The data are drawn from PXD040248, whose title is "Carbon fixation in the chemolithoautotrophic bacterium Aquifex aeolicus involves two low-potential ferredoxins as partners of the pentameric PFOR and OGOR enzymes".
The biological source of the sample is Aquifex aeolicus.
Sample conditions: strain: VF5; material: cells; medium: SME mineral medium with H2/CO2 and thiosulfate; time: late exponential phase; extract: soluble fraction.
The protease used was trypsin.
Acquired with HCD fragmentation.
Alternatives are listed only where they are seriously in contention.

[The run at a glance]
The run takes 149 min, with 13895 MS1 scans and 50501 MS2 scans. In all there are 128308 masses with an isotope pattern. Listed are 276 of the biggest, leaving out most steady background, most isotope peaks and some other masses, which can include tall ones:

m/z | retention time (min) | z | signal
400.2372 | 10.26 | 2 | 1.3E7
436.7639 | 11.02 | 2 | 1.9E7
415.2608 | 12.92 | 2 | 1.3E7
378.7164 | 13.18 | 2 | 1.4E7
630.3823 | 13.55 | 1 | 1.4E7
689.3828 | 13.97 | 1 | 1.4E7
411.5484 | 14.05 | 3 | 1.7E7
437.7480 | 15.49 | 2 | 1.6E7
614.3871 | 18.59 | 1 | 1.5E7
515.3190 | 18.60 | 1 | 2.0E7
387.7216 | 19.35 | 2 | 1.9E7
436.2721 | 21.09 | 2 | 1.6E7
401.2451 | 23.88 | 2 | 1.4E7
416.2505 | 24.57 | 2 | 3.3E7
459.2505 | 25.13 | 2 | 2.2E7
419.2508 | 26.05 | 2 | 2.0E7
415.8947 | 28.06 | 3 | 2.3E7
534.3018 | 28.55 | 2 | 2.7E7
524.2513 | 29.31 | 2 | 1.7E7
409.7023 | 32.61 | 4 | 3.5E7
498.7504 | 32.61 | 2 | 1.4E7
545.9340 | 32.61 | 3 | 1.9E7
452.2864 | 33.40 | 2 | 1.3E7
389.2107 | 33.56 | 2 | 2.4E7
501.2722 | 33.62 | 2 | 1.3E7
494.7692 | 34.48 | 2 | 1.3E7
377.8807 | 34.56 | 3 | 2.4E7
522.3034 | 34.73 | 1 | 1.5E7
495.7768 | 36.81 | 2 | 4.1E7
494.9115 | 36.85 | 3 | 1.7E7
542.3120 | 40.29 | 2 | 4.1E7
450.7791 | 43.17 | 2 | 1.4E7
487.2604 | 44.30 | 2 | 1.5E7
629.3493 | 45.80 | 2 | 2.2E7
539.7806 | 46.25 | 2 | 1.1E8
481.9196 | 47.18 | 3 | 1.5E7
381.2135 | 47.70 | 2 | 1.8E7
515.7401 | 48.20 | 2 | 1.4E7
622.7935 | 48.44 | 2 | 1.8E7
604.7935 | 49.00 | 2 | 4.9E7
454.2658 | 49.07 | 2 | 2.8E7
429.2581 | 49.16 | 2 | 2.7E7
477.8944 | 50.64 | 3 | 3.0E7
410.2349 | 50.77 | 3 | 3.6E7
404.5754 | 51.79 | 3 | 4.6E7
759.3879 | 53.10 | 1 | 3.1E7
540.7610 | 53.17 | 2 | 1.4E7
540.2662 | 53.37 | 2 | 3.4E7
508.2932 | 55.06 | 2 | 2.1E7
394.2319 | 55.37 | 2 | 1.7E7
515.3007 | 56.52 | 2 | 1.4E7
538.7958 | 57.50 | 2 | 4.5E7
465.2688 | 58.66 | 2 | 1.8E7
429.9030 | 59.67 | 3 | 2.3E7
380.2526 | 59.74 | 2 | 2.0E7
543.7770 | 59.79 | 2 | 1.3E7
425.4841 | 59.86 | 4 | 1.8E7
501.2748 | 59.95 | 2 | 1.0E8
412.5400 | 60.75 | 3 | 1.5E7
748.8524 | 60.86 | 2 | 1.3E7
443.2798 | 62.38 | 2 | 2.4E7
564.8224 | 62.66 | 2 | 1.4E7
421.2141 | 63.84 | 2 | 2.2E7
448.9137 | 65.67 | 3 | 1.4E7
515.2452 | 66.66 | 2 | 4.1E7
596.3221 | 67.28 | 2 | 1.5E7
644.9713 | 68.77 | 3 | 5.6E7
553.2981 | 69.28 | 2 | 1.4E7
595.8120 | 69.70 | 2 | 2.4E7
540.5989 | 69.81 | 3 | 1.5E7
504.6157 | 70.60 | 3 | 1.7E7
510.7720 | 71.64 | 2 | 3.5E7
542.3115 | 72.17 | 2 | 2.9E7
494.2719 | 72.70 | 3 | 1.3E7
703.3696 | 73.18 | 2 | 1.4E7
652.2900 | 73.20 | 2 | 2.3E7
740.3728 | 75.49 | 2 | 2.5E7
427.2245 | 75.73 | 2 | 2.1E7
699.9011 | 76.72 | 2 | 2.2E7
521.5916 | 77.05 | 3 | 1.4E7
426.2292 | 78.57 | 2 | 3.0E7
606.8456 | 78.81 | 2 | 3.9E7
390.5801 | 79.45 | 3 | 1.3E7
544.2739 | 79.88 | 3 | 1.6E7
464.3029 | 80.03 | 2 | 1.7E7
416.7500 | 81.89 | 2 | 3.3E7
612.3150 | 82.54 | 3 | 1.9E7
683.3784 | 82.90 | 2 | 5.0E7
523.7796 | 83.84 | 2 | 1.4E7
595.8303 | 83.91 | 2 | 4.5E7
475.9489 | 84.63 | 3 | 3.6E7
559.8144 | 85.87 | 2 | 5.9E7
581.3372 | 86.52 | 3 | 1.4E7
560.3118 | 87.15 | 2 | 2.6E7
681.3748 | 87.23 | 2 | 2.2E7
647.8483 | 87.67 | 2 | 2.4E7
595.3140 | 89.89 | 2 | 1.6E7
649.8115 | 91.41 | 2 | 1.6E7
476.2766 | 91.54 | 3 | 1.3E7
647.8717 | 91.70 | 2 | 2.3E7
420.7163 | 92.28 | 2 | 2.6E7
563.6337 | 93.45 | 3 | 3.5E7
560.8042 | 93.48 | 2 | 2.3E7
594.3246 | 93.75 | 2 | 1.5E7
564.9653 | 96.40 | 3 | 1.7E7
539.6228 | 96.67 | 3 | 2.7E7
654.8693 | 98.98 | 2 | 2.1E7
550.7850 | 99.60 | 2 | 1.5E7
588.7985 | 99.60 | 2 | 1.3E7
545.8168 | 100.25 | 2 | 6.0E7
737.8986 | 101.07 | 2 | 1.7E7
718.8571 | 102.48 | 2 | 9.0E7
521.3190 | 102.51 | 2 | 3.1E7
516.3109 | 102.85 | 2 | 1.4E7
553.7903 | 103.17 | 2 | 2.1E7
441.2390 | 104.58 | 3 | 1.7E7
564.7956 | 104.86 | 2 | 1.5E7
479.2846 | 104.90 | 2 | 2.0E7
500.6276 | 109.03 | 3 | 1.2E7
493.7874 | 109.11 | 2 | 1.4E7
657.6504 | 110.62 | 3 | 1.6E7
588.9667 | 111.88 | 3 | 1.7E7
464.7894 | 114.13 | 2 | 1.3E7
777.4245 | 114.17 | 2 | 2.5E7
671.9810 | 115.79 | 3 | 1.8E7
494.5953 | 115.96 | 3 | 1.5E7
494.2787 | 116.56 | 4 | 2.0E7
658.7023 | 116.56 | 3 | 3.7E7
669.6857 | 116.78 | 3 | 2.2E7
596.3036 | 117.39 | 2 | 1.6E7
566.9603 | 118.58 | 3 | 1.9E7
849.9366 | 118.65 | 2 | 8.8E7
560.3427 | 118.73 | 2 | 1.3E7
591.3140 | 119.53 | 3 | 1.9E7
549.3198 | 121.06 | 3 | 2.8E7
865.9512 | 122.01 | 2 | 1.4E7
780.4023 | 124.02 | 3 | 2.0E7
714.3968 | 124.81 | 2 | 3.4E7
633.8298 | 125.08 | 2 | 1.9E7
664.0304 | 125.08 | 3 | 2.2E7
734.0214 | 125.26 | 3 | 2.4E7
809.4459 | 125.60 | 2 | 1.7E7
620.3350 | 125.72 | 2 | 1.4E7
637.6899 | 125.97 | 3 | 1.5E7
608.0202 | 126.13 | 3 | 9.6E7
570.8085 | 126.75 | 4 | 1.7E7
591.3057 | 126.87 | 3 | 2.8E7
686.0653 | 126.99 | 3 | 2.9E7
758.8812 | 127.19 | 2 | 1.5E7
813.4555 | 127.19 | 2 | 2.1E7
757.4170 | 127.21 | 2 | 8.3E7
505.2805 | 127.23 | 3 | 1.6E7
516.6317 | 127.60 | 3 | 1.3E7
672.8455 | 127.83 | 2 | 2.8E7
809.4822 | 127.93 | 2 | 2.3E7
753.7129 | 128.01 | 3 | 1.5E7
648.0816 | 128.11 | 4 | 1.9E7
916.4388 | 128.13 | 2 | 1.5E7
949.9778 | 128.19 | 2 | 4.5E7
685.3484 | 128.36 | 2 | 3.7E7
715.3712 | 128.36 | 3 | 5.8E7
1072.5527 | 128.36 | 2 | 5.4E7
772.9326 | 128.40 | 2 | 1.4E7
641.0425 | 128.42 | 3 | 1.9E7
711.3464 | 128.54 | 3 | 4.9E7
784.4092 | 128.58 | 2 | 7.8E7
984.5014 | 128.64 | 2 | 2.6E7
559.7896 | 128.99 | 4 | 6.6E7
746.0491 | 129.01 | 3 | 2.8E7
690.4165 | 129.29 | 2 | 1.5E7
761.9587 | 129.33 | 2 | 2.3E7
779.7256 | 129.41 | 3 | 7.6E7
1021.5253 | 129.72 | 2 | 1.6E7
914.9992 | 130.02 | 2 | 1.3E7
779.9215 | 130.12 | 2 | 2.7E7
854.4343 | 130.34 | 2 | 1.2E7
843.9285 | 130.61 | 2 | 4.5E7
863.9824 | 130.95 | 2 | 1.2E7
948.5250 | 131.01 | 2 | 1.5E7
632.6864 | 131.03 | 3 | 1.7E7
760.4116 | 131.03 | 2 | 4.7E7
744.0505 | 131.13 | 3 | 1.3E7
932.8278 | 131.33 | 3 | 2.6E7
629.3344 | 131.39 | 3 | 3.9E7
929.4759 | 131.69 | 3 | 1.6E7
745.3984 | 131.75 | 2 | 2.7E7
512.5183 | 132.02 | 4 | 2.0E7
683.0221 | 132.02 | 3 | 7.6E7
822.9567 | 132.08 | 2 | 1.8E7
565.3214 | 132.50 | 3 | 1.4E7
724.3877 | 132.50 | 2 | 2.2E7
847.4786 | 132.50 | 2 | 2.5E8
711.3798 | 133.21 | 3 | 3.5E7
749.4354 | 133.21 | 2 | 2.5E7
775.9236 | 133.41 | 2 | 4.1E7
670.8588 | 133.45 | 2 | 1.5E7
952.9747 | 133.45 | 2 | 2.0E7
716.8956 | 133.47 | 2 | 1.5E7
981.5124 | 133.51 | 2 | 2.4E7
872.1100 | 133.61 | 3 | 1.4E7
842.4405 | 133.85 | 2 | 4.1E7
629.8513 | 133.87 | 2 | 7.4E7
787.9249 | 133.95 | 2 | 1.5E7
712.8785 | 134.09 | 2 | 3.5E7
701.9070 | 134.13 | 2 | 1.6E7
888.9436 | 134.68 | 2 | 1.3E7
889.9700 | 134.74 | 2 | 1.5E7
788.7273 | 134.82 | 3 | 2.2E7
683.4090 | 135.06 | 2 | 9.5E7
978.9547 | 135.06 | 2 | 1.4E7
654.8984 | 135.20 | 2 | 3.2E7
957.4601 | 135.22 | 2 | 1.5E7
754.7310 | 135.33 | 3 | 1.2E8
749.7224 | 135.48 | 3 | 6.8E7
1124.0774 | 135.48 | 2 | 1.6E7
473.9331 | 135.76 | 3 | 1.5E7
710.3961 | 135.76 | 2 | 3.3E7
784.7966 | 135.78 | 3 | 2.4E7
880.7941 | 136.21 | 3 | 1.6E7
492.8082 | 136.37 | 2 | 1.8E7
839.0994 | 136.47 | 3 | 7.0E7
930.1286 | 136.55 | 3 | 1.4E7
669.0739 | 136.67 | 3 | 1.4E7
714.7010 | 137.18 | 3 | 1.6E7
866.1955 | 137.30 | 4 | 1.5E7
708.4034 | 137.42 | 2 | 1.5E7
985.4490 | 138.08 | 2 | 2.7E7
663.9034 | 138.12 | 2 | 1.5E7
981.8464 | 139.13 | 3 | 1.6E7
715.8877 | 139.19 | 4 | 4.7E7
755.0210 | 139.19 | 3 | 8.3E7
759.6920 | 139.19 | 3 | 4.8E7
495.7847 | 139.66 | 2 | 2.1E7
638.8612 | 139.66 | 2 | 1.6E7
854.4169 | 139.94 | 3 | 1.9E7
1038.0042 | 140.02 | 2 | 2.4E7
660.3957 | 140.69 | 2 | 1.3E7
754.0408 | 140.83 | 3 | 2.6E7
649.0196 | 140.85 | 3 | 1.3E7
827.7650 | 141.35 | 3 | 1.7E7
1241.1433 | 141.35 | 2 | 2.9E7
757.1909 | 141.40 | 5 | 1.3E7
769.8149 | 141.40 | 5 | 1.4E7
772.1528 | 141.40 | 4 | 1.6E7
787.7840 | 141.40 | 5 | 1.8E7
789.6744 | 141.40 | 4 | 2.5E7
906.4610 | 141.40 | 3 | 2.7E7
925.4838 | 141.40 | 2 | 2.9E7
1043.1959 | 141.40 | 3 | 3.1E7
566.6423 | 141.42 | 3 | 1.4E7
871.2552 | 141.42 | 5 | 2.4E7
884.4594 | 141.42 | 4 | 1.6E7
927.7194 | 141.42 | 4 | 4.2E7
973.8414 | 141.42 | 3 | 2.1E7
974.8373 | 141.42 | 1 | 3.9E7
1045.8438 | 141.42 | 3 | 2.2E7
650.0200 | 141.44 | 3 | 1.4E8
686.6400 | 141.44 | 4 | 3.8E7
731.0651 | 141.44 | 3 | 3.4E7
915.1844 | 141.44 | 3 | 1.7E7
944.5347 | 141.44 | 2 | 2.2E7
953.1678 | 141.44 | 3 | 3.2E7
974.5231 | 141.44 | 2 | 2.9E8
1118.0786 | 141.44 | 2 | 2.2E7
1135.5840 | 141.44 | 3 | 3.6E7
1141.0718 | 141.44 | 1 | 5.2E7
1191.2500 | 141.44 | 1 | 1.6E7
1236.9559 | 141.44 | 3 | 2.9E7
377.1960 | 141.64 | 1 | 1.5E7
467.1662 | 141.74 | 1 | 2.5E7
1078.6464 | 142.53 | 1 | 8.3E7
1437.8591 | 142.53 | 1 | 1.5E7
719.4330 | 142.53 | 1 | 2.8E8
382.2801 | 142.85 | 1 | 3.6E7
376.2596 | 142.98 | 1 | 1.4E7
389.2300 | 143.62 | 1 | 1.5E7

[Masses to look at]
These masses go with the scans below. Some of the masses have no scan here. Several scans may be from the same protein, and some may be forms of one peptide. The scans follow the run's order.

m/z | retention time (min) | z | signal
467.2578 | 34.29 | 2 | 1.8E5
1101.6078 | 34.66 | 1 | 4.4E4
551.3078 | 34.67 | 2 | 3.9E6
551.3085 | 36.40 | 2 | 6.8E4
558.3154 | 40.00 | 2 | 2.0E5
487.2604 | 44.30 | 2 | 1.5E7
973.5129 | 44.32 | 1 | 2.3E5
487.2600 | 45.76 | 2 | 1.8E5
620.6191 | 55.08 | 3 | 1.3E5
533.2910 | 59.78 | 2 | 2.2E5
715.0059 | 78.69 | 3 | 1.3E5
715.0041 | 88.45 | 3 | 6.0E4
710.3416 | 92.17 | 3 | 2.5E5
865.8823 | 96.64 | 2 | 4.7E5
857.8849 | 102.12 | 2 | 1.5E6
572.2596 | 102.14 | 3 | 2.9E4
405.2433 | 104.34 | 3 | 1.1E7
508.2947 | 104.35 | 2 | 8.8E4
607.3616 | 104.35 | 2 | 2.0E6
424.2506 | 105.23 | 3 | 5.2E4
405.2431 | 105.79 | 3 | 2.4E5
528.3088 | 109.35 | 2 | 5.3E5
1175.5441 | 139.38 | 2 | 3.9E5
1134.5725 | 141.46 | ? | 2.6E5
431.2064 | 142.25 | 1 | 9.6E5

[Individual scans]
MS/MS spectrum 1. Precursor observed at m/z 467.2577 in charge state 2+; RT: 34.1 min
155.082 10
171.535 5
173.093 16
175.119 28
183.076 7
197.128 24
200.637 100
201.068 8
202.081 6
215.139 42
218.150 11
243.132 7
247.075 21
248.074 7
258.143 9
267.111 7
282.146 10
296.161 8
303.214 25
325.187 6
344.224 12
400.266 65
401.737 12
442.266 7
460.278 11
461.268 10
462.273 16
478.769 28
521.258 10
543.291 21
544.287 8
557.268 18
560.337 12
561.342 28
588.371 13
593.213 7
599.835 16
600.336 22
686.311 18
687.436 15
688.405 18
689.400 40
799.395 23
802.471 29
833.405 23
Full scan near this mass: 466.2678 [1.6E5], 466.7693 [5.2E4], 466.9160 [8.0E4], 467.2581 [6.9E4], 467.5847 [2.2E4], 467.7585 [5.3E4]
Assignment: MDVKEIAK, probability 0.99
From: Alkyl hydroperoxide reductase C (ahpC1, O66779)
Interpreted peaks:
802.471: y7+
247.075: b2+
687.436: y6+
588.371: y5+
344.224: y6++
401.737: y7++
218.150: y2+
460.278: y4+
442.266: y4-H2O+

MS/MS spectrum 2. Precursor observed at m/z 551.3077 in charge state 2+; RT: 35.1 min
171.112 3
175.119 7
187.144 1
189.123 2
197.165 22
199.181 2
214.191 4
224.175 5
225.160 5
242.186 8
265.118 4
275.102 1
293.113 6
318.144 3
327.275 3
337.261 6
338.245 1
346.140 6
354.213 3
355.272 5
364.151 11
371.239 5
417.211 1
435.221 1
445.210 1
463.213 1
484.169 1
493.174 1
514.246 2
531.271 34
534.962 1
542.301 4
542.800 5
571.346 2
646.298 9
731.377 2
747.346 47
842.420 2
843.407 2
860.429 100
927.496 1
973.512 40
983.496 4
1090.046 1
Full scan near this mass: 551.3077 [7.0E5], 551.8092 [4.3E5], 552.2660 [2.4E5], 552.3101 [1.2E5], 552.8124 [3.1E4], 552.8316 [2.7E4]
Assignment: KIITDC(cam)PVR, probability 0.99
From: Alkyl hydroperoxide reductase C (ahpC1, O66779)
Interpreted peaks:
860.429: y7+
747.346: y6+
973.512: y8+
531.271: y4+
646.298: y5+
242.186: b2+
175.119: y1+
337.261: b3-H2O+
225.160: b2-NH3+
224.175: b2-H2O+
371.239: y3+
542.800: prec-NH3++
355.272: b3+
214.191: a2+
542.301: prec-H2O++
327.275: a3+
354.213: y3-NH3+
514.246: y4-NH3+
843.407: y7-NH3+
571.346: b5+
842.420: y7-H2O+
731.377: b6+
338.245: b3-NH3+
927.496: b8+

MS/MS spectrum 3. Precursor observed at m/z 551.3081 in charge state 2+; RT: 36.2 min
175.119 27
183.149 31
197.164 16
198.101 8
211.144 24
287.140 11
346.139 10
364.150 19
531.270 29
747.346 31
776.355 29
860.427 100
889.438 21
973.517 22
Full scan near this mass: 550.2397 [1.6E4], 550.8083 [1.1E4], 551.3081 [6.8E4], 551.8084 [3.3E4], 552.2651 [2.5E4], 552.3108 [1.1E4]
The same precursor as scan 2. The peaks in common include that scan's y1+, y4+, y6+, y7+ and y8+.
Assignment: KIITDC(cam)PVR, probability 0.99
From: Alkyl hydroperoxide reductase C (ahpC1, O66779)
Interpreted peaks:
860.427: y7+
747.346: y6+
531.270: y4+
175.119: y1+
973.517: y8+

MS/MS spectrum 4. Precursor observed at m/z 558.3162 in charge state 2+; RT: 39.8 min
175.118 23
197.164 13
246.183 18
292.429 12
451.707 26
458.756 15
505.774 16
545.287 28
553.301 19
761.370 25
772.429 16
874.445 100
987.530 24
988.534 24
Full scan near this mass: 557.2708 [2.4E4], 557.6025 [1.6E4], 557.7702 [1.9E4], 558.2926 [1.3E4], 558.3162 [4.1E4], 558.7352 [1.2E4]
Compared with scan 3, the neutral mass is about 14.02 Da heavier. Recurring here: that scan's y1+. Shifted by that mass: that scan's y4+ to 545.287, y7+ to 874.445, y8+ to 987.530.
Assignment: KIITDC(pam)PVR, probability 0.70
From: Alkyl hydroperoxide reductase C (ahpC1, O66779), if the peptide is right
Interpreted peaks:
874.445: y7+
545.287: y4+
988.534: y8+ iso1
987.530: y8+
175.118: y1+

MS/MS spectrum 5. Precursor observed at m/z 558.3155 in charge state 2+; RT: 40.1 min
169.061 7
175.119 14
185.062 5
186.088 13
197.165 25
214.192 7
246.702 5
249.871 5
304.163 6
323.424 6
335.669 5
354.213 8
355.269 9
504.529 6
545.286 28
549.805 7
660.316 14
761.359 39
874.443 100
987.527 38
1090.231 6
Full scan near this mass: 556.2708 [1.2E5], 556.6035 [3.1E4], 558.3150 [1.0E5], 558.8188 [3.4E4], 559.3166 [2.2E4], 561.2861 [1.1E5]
Against scan 3, this peptide measures about 14.01 Da heavier. Recurring here: scan 3's y1+. Shifted by that mass: that scan's y4+ to 545.286, y6+ to 761.359, y7+ to 874.443, y8+ to 987.527.
Assignment: KIITDC(pam)PVR, probability 0.75
From: Alkyl hydroperoxide reductase C (ahpC1, O66779), if the peptide is right
Interpreted peaks:
874.443: y7+
761.359: y6+
987.527: y8+
545.286: y4+
660.316: y5+
175.119: y1+
355.269: b3+
354.213: y3-NH3+
549.805: prec-NH3++
214.192: a2+

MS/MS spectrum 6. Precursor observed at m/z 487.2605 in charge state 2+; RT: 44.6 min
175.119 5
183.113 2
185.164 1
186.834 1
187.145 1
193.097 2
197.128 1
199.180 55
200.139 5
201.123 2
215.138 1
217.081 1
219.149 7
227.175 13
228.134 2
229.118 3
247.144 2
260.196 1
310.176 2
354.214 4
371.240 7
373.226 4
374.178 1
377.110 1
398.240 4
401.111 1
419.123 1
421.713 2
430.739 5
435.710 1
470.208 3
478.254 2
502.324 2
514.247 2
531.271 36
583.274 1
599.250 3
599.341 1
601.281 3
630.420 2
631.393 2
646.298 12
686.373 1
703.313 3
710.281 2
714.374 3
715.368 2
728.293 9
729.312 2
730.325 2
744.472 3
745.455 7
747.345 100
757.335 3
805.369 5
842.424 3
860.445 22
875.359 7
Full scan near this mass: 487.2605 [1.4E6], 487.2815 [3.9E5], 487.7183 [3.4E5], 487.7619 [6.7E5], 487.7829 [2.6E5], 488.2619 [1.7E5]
Relative to scan 2, this peptide measures about 128.09 Da lighter. Recurring here: that scan's y1+, y3+, y4+, y5+ and y6+. Moved by the same mass: that scan's b3+ to 227.175 (b2+ here).
Assignment: IITDC(cam)PVR, probability 0.99
From: Alkyl hydroperoxide reductase C (ahpC1, O66779)
Interpreted peaks:
747.345: y6+
199.180: a2+
531.271: y4+
227.175: b2+
646.298: y5+
371.240: y3+
175.119: y1+
354.214: y3-NH3+
842.424: y7-H2O+
478.254: prec-H2O++
421.713: y7-H2O++
514.247: y4-NH3+
730.325: y6-NH3+
215.138: int(IT)
217.081: int(TD)
187.145: int(IT-CO)
377.110: int(TDC(cam))
197.128: int(PV)
374.178: y6++

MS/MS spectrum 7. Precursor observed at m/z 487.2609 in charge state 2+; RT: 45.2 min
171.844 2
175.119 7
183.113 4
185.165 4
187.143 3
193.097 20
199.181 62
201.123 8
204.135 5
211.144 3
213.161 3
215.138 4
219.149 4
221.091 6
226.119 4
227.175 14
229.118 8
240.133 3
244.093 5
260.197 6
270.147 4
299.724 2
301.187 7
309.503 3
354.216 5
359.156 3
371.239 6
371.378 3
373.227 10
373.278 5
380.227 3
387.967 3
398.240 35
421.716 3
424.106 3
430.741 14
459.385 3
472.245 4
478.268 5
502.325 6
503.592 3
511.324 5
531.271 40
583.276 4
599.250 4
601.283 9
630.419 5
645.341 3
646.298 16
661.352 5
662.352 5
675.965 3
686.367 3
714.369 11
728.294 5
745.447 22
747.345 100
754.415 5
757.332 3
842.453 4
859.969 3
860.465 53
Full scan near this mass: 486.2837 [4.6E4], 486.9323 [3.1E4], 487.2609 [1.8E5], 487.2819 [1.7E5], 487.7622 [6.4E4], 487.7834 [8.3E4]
Same precursor as scan 6. The peaks in common include that scan's b2+, y1+, y3+, y4+, y5+ and y6+.
Assignment: IITDC(cam)PVR, probability 0.99
From: Alkyl hydroperoxide reductase C (ahpC1, O66779)
Interpreted peaks:
747.345: y6+
199.181: a2+
531.271: y4+
646.298: y5+
227.175: b2+
175.119: y1+
371.239: y3+
354.216: y3-NH3+
215.138: int(IT)
187.143: int(IT-CO)
421.716: y7-H2O++
Apparently also in the isolation window: IDDKELLK, 2+, precursor 487.28. Ions: b2+ 229.118, y2+ 260.197, y3+ 373.278, y4+ 502.325, b5+ 601.283, y5+ 630.419, b6+ 714.369, y6+ 745.447

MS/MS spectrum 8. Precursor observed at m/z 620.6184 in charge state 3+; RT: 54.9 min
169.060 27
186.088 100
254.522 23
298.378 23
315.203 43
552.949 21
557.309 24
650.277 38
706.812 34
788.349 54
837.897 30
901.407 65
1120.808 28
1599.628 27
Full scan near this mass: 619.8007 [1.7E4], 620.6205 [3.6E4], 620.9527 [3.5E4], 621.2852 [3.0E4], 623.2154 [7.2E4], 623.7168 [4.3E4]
Assignment: ANVYLMSHPD(cam)EAC(cam)PAK, probability 0.10; else ANVYLM(cam)SHPDEAC(cam)PAK, probability 0.10; else ANVYLMSH(cam)PDEAC(cam)PAK, probability 0.10; else ANVYLMSHPDE(cam)AC(cam)PAK, probability 0.05
Too few site-determining ions to place the modification firmly.
From: a variant or close relative of Alkyl hydroperoxide reductase C (ahpC1, O66779), if the peptide is right
Interpreted peaks (best match):
186.088: b2+
788.349: y13++
315.203: y3+
650.277: y11++
706.812: y12++
169.060: b2-NH3+

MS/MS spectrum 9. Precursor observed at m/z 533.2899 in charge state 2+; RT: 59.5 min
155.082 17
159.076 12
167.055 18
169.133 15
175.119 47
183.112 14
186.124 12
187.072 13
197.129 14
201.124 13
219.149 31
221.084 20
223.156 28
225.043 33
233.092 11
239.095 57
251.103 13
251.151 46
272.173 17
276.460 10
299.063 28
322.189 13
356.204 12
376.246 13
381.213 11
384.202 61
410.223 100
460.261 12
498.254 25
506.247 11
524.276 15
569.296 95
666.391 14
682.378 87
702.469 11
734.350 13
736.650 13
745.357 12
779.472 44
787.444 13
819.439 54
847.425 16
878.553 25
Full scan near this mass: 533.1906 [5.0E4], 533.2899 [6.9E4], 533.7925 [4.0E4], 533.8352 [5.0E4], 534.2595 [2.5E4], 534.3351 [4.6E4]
Assignment: FVHLAWHR, probability 0.99
From: Alkyl hydroperoxide reductase C (ahpC1, O66779)
Interpreted peaks:
410.223: y6++
569.296: y4+
682.378: y5+
384.202: b3+
819.439: y6+
175.119: y1+
251.151: int(HL)
219.149: a2+
223.156: int(HL-CO)
498.254: y3+
322.189: int(HLA)
356.204: a3+

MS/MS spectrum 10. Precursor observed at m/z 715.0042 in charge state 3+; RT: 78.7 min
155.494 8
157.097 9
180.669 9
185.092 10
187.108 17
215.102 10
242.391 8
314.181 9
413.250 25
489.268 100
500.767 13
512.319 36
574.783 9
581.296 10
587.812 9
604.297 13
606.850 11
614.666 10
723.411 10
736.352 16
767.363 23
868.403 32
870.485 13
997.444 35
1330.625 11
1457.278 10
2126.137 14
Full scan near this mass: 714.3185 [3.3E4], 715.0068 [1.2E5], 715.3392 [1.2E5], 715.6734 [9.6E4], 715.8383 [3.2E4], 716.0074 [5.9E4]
Assignment: VGQKVPNFEM(ox)ETYDPSTGK, probability 0.99
From: Alkyl hydroperoxide reductase C (ahpC1, O66779)
Interpreted peaks:
489.268: y5+
512.319: b5+
997.444: y9+
868.403: y8+
413.250: b4+
767.363: y7+
187.108: y2-NH3+
870.485: b8+
604.297: y6+
185.092: int(PS)
723.411: b7+
314.181: int(GQK)
157.097: b2+

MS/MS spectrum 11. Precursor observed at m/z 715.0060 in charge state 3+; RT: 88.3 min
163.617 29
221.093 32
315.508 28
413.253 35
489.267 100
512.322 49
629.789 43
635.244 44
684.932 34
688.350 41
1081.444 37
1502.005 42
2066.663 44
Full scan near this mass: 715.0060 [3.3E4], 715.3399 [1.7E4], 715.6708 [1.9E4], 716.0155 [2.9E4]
The same precursor as scan 10, but 10 min later. The peaks in common include scan 10's b4+, b5+ and y5+.
Assignment: VGQKVPNFEM(ox)ETYDPSTGK, probability 0.60
From: Alkyl hydroperoxide reductase C (ahpC1, O66779), if the peptide is right
Interpreted peaks:
489.267: y5+
512.322: b5+
629.789: b11-NH3++
413.253: b4+

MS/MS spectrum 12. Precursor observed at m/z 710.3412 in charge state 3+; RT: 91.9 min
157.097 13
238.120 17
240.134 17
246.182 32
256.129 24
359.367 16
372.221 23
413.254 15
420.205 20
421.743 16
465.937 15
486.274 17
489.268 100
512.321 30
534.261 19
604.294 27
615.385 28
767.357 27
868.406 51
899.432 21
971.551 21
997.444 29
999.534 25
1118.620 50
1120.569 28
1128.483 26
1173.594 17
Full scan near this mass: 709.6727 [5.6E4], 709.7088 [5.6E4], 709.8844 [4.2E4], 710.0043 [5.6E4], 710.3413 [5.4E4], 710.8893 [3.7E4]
Assignment: VGQKVPNFEMETYDPSTGK via the M+2 peak, probability 0.99
From: Alkyl hydroperoxide reductase C (ahpC1, O66779)
Interpreted peaks:
489.268: y5+
868.406: y8+
512.321: b5+
997.444: y9+
767.357: y7+
604.294: y6+
1128.483: y10+
999.534: b9+
413.254: b4+
157.097: b2+

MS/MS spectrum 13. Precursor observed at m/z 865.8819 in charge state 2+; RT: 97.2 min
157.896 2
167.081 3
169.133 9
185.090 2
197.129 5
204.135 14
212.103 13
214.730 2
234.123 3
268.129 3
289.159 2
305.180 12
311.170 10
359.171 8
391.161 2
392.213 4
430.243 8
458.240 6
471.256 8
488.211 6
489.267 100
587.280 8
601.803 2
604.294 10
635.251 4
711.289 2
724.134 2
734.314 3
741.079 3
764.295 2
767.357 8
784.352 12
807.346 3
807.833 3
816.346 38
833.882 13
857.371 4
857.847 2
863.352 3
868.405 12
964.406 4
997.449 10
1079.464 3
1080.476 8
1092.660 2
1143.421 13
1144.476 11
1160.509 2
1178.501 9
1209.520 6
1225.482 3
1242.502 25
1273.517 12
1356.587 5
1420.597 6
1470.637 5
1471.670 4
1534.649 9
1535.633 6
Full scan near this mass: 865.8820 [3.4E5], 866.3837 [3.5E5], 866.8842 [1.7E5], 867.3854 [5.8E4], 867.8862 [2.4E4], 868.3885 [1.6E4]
Compared with scan 10, this peptide measures about 412.24 Da lighter. Recurring here: scan 10's y5+, y6+, y7+, y8+ and y9+. Moved by the same mass: scan 10's b7+ to 311.170 (b3+ here), b8+ to 458.240 (b4+ here).
Assignment: VPNFEM(ox)ETYDPSTGK, probability 0.99
From: Alkyl hydroperoxide reductase C (ahpC1, O66779)
Interpreted peaks:
489.267: y5+
816.346: y14++
1242.502: b10+
204.135: y2+
833.882: prec-CH4SO++
212.103: int(PN)
868.405: y8+
784.352: y14-CH4SO++
1273.517: y11+
305.180: y3+
1144.476: y10+
604.294: y6+
997.449: y9+
311.170: b3+
1534.649: y13+
169.133: a2+
1178.501: b10-CH4SO+
430.243: a4+
471.256: y5-H2O+
587.280: b5+
767.357: y7+
359.171: int(PNF)
488.211: int(PNFE)
1420.597: y12+
458.240: b4+
1209.520: y11-CH4SO+
1470.637: y13-CH4SO+
197.129: b2+
1356.587: y12-CH4SO+
392.213: y4+
857.371: prec-NH3++
635.251: int(PNFEM(ox))
964.406: b8+
807.833: y14-NH3++
863.352: b7+
807.346: y14-H2O++
167.081: int(PS-H2O)
734.314: b6+
1225.482: b10-NH3+
764.295: int(PNFEM(ox)E)
391.161: int(NFE)
185.090: int(PS)

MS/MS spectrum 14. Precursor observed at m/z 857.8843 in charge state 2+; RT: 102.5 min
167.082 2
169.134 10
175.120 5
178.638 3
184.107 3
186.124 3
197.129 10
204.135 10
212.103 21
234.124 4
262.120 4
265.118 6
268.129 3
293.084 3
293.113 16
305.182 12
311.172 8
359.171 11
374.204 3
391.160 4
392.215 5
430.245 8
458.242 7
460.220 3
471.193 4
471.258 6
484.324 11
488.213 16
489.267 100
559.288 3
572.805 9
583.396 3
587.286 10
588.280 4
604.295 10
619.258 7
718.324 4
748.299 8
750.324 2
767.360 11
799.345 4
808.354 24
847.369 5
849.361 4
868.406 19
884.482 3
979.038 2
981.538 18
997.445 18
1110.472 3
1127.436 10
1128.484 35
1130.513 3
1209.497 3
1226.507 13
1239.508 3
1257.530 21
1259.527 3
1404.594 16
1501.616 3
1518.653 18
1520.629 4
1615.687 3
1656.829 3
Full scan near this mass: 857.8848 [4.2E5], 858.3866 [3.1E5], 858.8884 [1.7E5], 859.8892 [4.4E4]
Compared with scan 13, this peptide measures about 16.00 Da lighter. The peaks in common include that scan's y2+, y3+, y4+, y5+, y6+, y7+, y8+ and y9+. Moved by the same mass: scan 13's b6+ to 718.324, b7+ to 847.369, b10+ to 1226.507, y10+ to 1128.484, y11+ to 1257.530.
Assignment: VPNFEMETYDPSTGK, probability 0.99
From: Alkyl hydroperoxide reductase C (ahpC1, O66779)
Interpreted peaks:
489.267: y5+
1128.484: y10+
808.354: y14++
212.103: int(PN)
1257.530: y11+
868.406: y8+
997.445: y9+
1518.653: y13+
1404.594: y12+
488.213: int(PNFE)
1226.507: b10+
305.182: y3+
767.360: y7+
359.171: int(PNF)
197.129: b2+
169.134: a2+
587.286: b5+
604.295: y6+
204.135: y2+
430.245: a4+
748.299: int(PNFEME)
311.172: b3+
458.242: b4+
619.258: int(PNFEM)
265.118: int(TY)
471.258: y5-H2O+
392.215: y4+
847.369: b7+
234.124: int(NF-CO)
262.120: int(NF)
391.160: int(NFE)
799.345: y14-H2O++
718.324: b6+
1239.508: y11-H2O+
1615.687: y14+
1501.616: y13-NH3+
186.124: y2-H2O+
374.204: y4-H2O+
184.107: int(PN-CO)
559.288: a5+
1110.472: y10-H2O+
750.324: y7-NH3+

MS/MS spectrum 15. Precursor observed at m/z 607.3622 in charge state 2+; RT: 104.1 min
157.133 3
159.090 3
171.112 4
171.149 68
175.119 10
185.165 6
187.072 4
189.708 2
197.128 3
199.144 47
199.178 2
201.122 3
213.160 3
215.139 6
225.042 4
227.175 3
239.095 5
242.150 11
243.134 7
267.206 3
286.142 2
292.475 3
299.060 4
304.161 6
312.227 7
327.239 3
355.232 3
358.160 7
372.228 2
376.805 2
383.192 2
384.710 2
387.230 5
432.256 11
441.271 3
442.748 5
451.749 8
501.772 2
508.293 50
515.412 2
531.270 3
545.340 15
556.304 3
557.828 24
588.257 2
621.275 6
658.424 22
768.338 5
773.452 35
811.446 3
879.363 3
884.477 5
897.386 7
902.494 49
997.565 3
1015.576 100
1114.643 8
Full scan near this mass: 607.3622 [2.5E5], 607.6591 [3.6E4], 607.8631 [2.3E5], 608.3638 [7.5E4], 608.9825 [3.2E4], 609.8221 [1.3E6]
Assignment: VVLEDLLKER, probability 0.99
From: Alkyl hydroperoxide reductase C (ahpC1, O66779)
Interpreted peaks:
1015.576: y8+
171.149: a2+
508.293: y8++
902.494: y7+
199.144: b2+
773.452: y6+
557.828: y9++
658.424: y5+
545.340: y4+
432.256: y3+
175.119: y1+
451.749: y7++
1114.643: y9+
358.160: int(LED)
243.134: int(LE)
312.227: b3+
215.139: int(LE-CO)
185.165: int(VL-CO)
304.161: y2+
387.230: y6++
442.748: y7-H2O++
884.477: y7-H2O+
213.160: int(VL)
227.175: int(LL)
997.565: y8-H2O+
556.304: b5+
441.271: b4+
199.178: int(LL-CO)

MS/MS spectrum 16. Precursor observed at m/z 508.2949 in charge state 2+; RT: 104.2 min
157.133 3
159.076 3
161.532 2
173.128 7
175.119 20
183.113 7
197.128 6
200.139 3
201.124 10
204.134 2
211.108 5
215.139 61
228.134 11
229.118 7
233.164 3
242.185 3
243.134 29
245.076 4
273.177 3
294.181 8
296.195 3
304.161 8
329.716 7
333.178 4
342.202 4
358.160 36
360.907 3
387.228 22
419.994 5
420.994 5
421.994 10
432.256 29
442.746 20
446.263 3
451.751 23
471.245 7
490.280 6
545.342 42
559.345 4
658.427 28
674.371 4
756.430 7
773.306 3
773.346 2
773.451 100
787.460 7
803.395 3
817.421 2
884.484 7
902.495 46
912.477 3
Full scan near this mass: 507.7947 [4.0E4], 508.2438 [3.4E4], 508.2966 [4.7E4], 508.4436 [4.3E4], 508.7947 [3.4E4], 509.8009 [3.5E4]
Compared with scan 15, this peptide measures about 198.13 Da lighter. The two peak together, so the shorter may have broken off the longer in the ion source. The peaks in common include that scan's y2+, y3+, y4+, y5+, y6+, y6++, y7+ and y7++. Moved by the same mass: that scan's b4+ to 243.134 (b2+ here).
Assignment: LEDLLKER, probability 0.99
From: Alkyl hydroperoxide reductase C (ahpC1, O66779)
Interpreted peaks:
773.451: y6+
215.139: a2+
902.495: y7+
545.342: y4+
358.160: b3+
243.134: b2+
432.256: y3+
658.427: y5+
451.751: y7++
387.228: y6++
442.746: y7-H2O++
175.119: y1+
201.124: int(DL-CO)
304.161: y2+
884.484: y7-H2O+
756.430: y6-NH3+
329.716: y5++
229.118: int(DL)
471.245: b4+
245.076: int(ED)
342.202: int(DLL)
242.185: int(LK)
273.177: y4++

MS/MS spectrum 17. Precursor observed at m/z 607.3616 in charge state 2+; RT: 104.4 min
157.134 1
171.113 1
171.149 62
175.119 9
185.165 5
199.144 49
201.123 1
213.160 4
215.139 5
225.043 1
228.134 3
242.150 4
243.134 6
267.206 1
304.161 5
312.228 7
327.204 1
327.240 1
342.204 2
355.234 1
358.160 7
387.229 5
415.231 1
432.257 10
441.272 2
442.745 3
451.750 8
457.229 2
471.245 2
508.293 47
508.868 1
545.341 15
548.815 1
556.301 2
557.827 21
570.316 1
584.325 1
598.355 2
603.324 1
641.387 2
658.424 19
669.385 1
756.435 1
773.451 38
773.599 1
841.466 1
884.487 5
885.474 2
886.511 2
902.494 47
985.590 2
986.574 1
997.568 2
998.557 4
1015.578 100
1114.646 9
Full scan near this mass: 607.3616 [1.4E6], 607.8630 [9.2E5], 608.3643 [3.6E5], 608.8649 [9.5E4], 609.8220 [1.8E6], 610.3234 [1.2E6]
Same precursor as scan 15 and at about the same time. Shared peaks include scan 15's y6+, y6++, y7+, y7++, y8+, y8++, y9+ and y9++.
Assignment: VVLEDLLKER, probability 0.99
From: Alkyl hydroperoxide reductase C (ahpC1, O66779)
Interpreted peaks:
1015.578: y8+
171.149: a2+
199.144: b2+
902.494: y7+
508.293: y8++
773.451: y6+
557.827: y9++
658.424: y5+
545.341: y4+
432.257: y3+
175.119: y1+
1114.646: y9+
451.750: y7++
358.160: int(LED)
312.228: b3+
243.134: int(LE)
304.161: y2+
185.165: int(VL-CO)
387.229: y6++
884.487: y7-H2O+
215.139: int(LE-CO)
213.160: int(VL)
998.557: y8-NH3+
442.745: y7-H2O++
997.568: y8-H2O+
556.301: b5+
342.204: int(VLE)
471.245: int(LEDL)
885.474: y7-NH3+
457.229: int(VLED)
441.272: b4+
641.387: a6+
598.355: prec-H2O++
415.231: y3-NH3+
669.385: b6+

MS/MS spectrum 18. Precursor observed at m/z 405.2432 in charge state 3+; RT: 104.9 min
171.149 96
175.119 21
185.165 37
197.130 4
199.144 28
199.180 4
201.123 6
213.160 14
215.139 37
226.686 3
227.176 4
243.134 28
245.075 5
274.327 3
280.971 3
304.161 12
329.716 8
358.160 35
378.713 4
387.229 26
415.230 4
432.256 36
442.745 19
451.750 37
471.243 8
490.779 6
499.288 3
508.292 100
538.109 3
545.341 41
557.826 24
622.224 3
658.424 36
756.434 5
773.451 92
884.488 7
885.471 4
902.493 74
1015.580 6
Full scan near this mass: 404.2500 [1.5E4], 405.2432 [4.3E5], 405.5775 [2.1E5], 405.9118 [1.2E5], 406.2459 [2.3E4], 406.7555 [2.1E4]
The same neutral mass as scan 17, in a different charge state and at about the same time. Shared peaks include that scan's y5+, y6+, y6++, y7+, y7++, y8+, y8++ and y9++.
Assignment: VVLEDLLKER, probability 0.99
From: Alkyl hydroperoxide reductase C (ahpC1, O66779)
Interpreted peaks:
508.292: y8++
171.149: a2+
773.451: y6+
902.493: y7+
545.341: y4+
215.139: int(LE-CO)
185.165: int(VL-CO)
451.750: y7++
432.256: y3+
658.424: y5+
358.160: int(LED)
199.144: b2+
243.134: int(LE)
387.229: y6++
557.826: y9++
175.119: y1+
442.745: y7-H2O++
213.160: int(VL)
304.161: y2+
471.243: int(LEDL)
329.716: y5++
884.488: y7-H2O+
1015.580: y8+
245.075: int(ED)
415.230: y3-NH3+
885.471: y7-NH3+
227.176: int(LL)
378.713: y6-NH3++
199.180: int(LL-CO)
499.288: y8-H2O++

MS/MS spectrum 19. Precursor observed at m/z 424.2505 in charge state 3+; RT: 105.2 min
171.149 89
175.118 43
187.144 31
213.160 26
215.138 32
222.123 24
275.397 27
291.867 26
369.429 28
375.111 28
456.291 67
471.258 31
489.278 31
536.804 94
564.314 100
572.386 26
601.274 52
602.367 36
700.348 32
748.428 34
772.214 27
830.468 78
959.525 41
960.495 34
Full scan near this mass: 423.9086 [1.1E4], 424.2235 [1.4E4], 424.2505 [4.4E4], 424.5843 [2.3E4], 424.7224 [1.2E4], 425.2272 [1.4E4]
Compared with scan 15, this peptide measures about 57.02 Da heavier. Recurring here: scan 15's y1+. Moved by the same mass, divided by the ion's charge: scan 15's y3+ to 489.278, y4+ to 602.367, y6+ to 830.468, y7+ to 959.525, y8++ to 536.804.
Assignment: VVLEDLLKE(cam)R, probability 0.50; else VVLEDLLK(cam)ER, probability 0.25
Too few site-determining ions to place the modification firmly.
From: Alkyl hydroperoxide reductase C (ahpC1, O66779), if the peptide is right
Interpreted peaks (best match):
536.804: y8++
171.149: a2+
830.468: y6+
175.118: y1+
959.525: y7+
602.367: y4+
471.258: y7-H2O++
489.278: y3+
213.160: int(VL)

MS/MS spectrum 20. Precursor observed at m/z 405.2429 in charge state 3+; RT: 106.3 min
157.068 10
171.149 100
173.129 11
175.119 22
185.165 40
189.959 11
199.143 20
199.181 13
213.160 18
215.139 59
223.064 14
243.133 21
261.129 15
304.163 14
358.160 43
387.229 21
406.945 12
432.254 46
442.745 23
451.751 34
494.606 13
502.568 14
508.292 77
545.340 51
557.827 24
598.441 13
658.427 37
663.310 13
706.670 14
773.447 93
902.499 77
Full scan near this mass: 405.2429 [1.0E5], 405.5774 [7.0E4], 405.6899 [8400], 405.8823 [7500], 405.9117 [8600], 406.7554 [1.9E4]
The same precursor as scan 18. Recurring here: scan 18's y4+, y5+, y6+, y6++, y7+, y7++, y8++ and y9++.
Assignment: VVLEDLLKER, probability 0.99
From: Alkyl hydroperoxide reductase C (ahpC1, O66779)
Interpreted peaks:
171.149: a2+
773.447: y6+
508.292: y8++
902.499: y7+
215.139: int(LE-CO)
545.340: y4+
432.254: y3+
358.160: int(LED)
185.165: int(VL-CO)
658.427: y5+
451.751: y7++
557.827: y9++
442.745: y7-H2O++
175.119: y1+
243.133: int(LE)
387.229: y6++
199.143: b2+
213.160: int(VL)
304.163: y2+

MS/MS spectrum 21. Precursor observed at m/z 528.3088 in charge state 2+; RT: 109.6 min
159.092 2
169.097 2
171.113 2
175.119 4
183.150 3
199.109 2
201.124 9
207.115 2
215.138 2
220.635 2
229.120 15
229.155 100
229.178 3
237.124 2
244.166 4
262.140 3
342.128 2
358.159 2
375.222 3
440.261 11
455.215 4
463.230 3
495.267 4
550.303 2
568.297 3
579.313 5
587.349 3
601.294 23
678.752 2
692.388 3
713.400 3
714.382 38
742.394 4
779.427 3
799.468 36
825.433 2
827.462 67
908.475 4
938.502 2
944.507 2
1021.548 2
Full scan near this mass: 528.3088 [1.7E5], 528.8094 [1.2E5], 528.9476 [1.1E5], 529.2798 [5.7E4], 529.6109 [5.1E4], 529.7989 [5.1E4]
Assignment: unassigned

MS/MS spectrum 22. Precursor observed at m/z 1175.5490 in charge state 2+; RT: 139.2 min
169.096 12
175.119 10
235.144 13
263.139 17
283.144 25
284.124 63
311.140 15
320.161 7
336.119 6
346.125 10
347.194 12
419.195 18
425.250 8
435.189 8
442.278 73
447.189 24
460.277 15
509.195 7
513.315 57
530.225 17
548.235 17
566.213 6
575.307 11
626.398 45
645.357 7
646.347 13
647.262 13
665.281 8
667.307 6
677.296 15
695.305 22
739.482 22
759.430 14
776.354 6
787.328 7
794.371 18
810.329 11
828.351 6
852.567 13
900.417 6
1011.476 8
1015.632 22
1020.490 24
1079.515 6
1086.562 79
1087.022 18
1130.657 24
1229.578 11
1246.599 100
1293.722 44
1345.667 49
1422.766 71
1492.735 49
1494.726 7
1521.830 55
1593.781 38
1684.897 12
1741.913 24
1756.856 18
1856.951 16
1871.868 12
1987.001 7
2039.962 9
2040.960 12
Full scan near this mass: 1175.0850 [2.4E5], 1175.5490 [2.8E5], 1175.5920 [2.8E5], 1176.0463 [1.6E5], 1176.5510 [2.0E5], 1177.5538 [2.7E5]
Assignment: FYPADYTFVC(cam)PTELADLAEK, probability 0.99
From: Alkyl hydroperoxide reductase C (ahpC1, O66779)
Interpreted peaks:
1246.599: y11+
1086.562: y10+
284.124: int(PAD)
1492.735: y13+
1345.667: y12+
1593.781: y14+
283.144: a2+
447.189: int(YPAD)
1020.490: y18++
695.305: int(PADYTF)
1756.856: y15+
548.235: int(PADYT)
311.140: b2+
460.277: y4+
759.430: y7+
646.347: y6+
1871.868: y16+
347.194: y3+
2040.960: y18+ iso1
1229.578: y11-NH3+
575.307: y5+
2039.962: y18+
1011.476: y18-H2O++

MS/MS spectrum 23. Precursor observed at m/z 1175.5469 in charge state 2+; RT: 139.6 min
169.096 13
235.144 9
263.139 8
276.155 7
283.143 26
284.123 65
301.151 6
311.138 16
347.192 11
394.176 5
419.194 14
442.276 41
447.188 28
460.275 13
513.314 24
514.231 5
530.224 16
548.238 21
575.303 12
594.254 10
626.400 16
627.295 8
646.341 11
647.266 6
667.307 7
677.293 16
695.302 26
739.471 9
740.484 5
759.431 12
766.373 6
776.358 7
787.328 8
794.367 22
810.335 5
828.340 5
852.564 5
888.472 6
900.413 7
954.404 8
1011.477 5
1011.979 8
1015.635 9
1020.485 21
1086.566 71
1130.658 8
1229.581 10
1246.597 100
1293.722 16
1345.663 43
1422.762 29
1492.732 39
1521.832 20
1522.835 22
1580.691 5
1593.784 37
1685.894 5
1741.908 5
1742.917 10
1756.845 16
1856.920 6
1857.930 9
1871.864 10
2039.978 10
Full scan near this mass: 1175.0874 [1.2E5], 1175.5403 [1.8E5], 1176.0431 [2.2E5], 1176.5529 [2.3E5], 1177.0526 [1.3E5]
The same precursor as scan 22 and at about the same time. The peaks in common include scan 22's y11+, y12+, y13+, y14+, y15+, y16+, y18+ and y18++.
Assignment: FYPADYTFVC(cam)PTELADLAEK, probability 0.99
From: Alkyl hydroperoxide reductase C (ahpC1, O66779)
Interpreted peaks:
1246.597: y11+
1086.566: y10+
284.123: int(PAD)
1345.663: y12+
1492.732: y13+
1593.784: y14+
447.188: int(YPAD)
695.302: int(PADYTF)
283.143: a2+
548.238: int(PADYT)
1020.485: y18++
311.138: b2+
1756.845: y15+
460.275: y4+
169.096: int(PA)
575.303: y5+
759.431: y7+
646.341: y6+
347.192: y3+
1871.864: y16+
2039.978: y18+
594.254: b5+
1229.581: y11-NH3+
627.295: int(PTELAD)
1011.979: y18-NH3++
276.155: y2+
888.472: y8+
1011.477: y18-H2O++

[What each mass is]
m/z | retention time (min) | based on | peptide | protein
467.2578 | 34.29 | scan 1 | MDVKEIAK | ahpC1
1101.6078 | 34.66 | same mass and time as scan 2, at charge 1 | KIITDC(cam)PVR | ahpC1
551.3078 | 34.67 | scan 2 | KIITDC(cam)PVR | ahpC1
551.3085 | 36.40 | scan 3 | KIITDC(cam)PVR | ahpC1
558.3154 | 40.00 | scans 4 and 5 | KIITDC(pam)PVR (uncertain) | ahpC1, if the peptide is right
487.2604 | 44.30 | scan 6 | IITDC(cam)PVR | ahpC1
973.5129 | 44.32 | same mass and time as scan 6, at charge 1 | IITDC(cam)PVR | ahpC1
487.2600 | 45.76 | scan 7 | IITDC(cam)PVR | ahpC1
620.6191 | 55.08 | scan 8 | ANVYLMSHPD(cam)EAC(cam)PAK (only a guess) | a variant or close relative of ahpC1, if the peptide is right
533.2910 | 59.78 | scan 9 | FVHLAWHR | ahpC1
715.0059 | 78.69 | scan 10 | VGQKVPNFEM(ox)ETYDPSTGK | ahpC1
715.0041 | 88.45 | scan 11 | VGQKVPNFEM(ox)ETYDPSTGK (uncertain) | ahpC1, if the peptide is right
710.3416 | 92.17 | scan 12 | VGQKVPNFEMETYDPSTGK via the M+2 peak | ahpC1
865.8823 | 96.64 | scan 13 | VPNFEM(ox)ETYDPSTGK | ahpC1
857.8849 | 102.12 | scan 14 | VPNFEMETYDPSTGK | ahpC1
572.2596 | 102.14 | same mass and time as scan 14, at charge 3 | VPNFEMETYDPSTGK | ahpC1
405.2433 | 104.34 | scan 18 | VVLEDLLKER | ahpC1
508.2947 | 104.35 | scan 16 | LEDLLKER | ahpC1
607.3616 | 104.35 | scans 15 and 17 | VVLEDLLKER | ahpC1
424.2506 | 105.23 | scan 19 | VVLEDLLKE(cam)R (uncertain) | ahpC1, if the peptide is right
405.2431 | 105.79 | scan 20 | VVLEDLLKER | ahpC1
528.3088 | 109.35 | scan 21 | unknown | -
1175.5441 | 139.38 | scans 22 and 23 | FYPADYTFVC(cam)PTELADLAEK | ahpC1
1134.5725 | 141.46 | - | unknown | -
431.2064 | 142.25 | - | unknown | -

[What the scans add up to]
- Scans 1, 2, 3, 6, 7, 9, 10, 12, 13, 14, 15, 16, 17, 18, 20, 22 and 23: 9 peptides of Alkyl hydroperoxide reductase C (ahpC1, O66779). These scans cover residues 1-36, 40-49, 56-75 and 95-102 of its 211 residues. Scans 4, 5, 8, 11 and 19 may belong here too.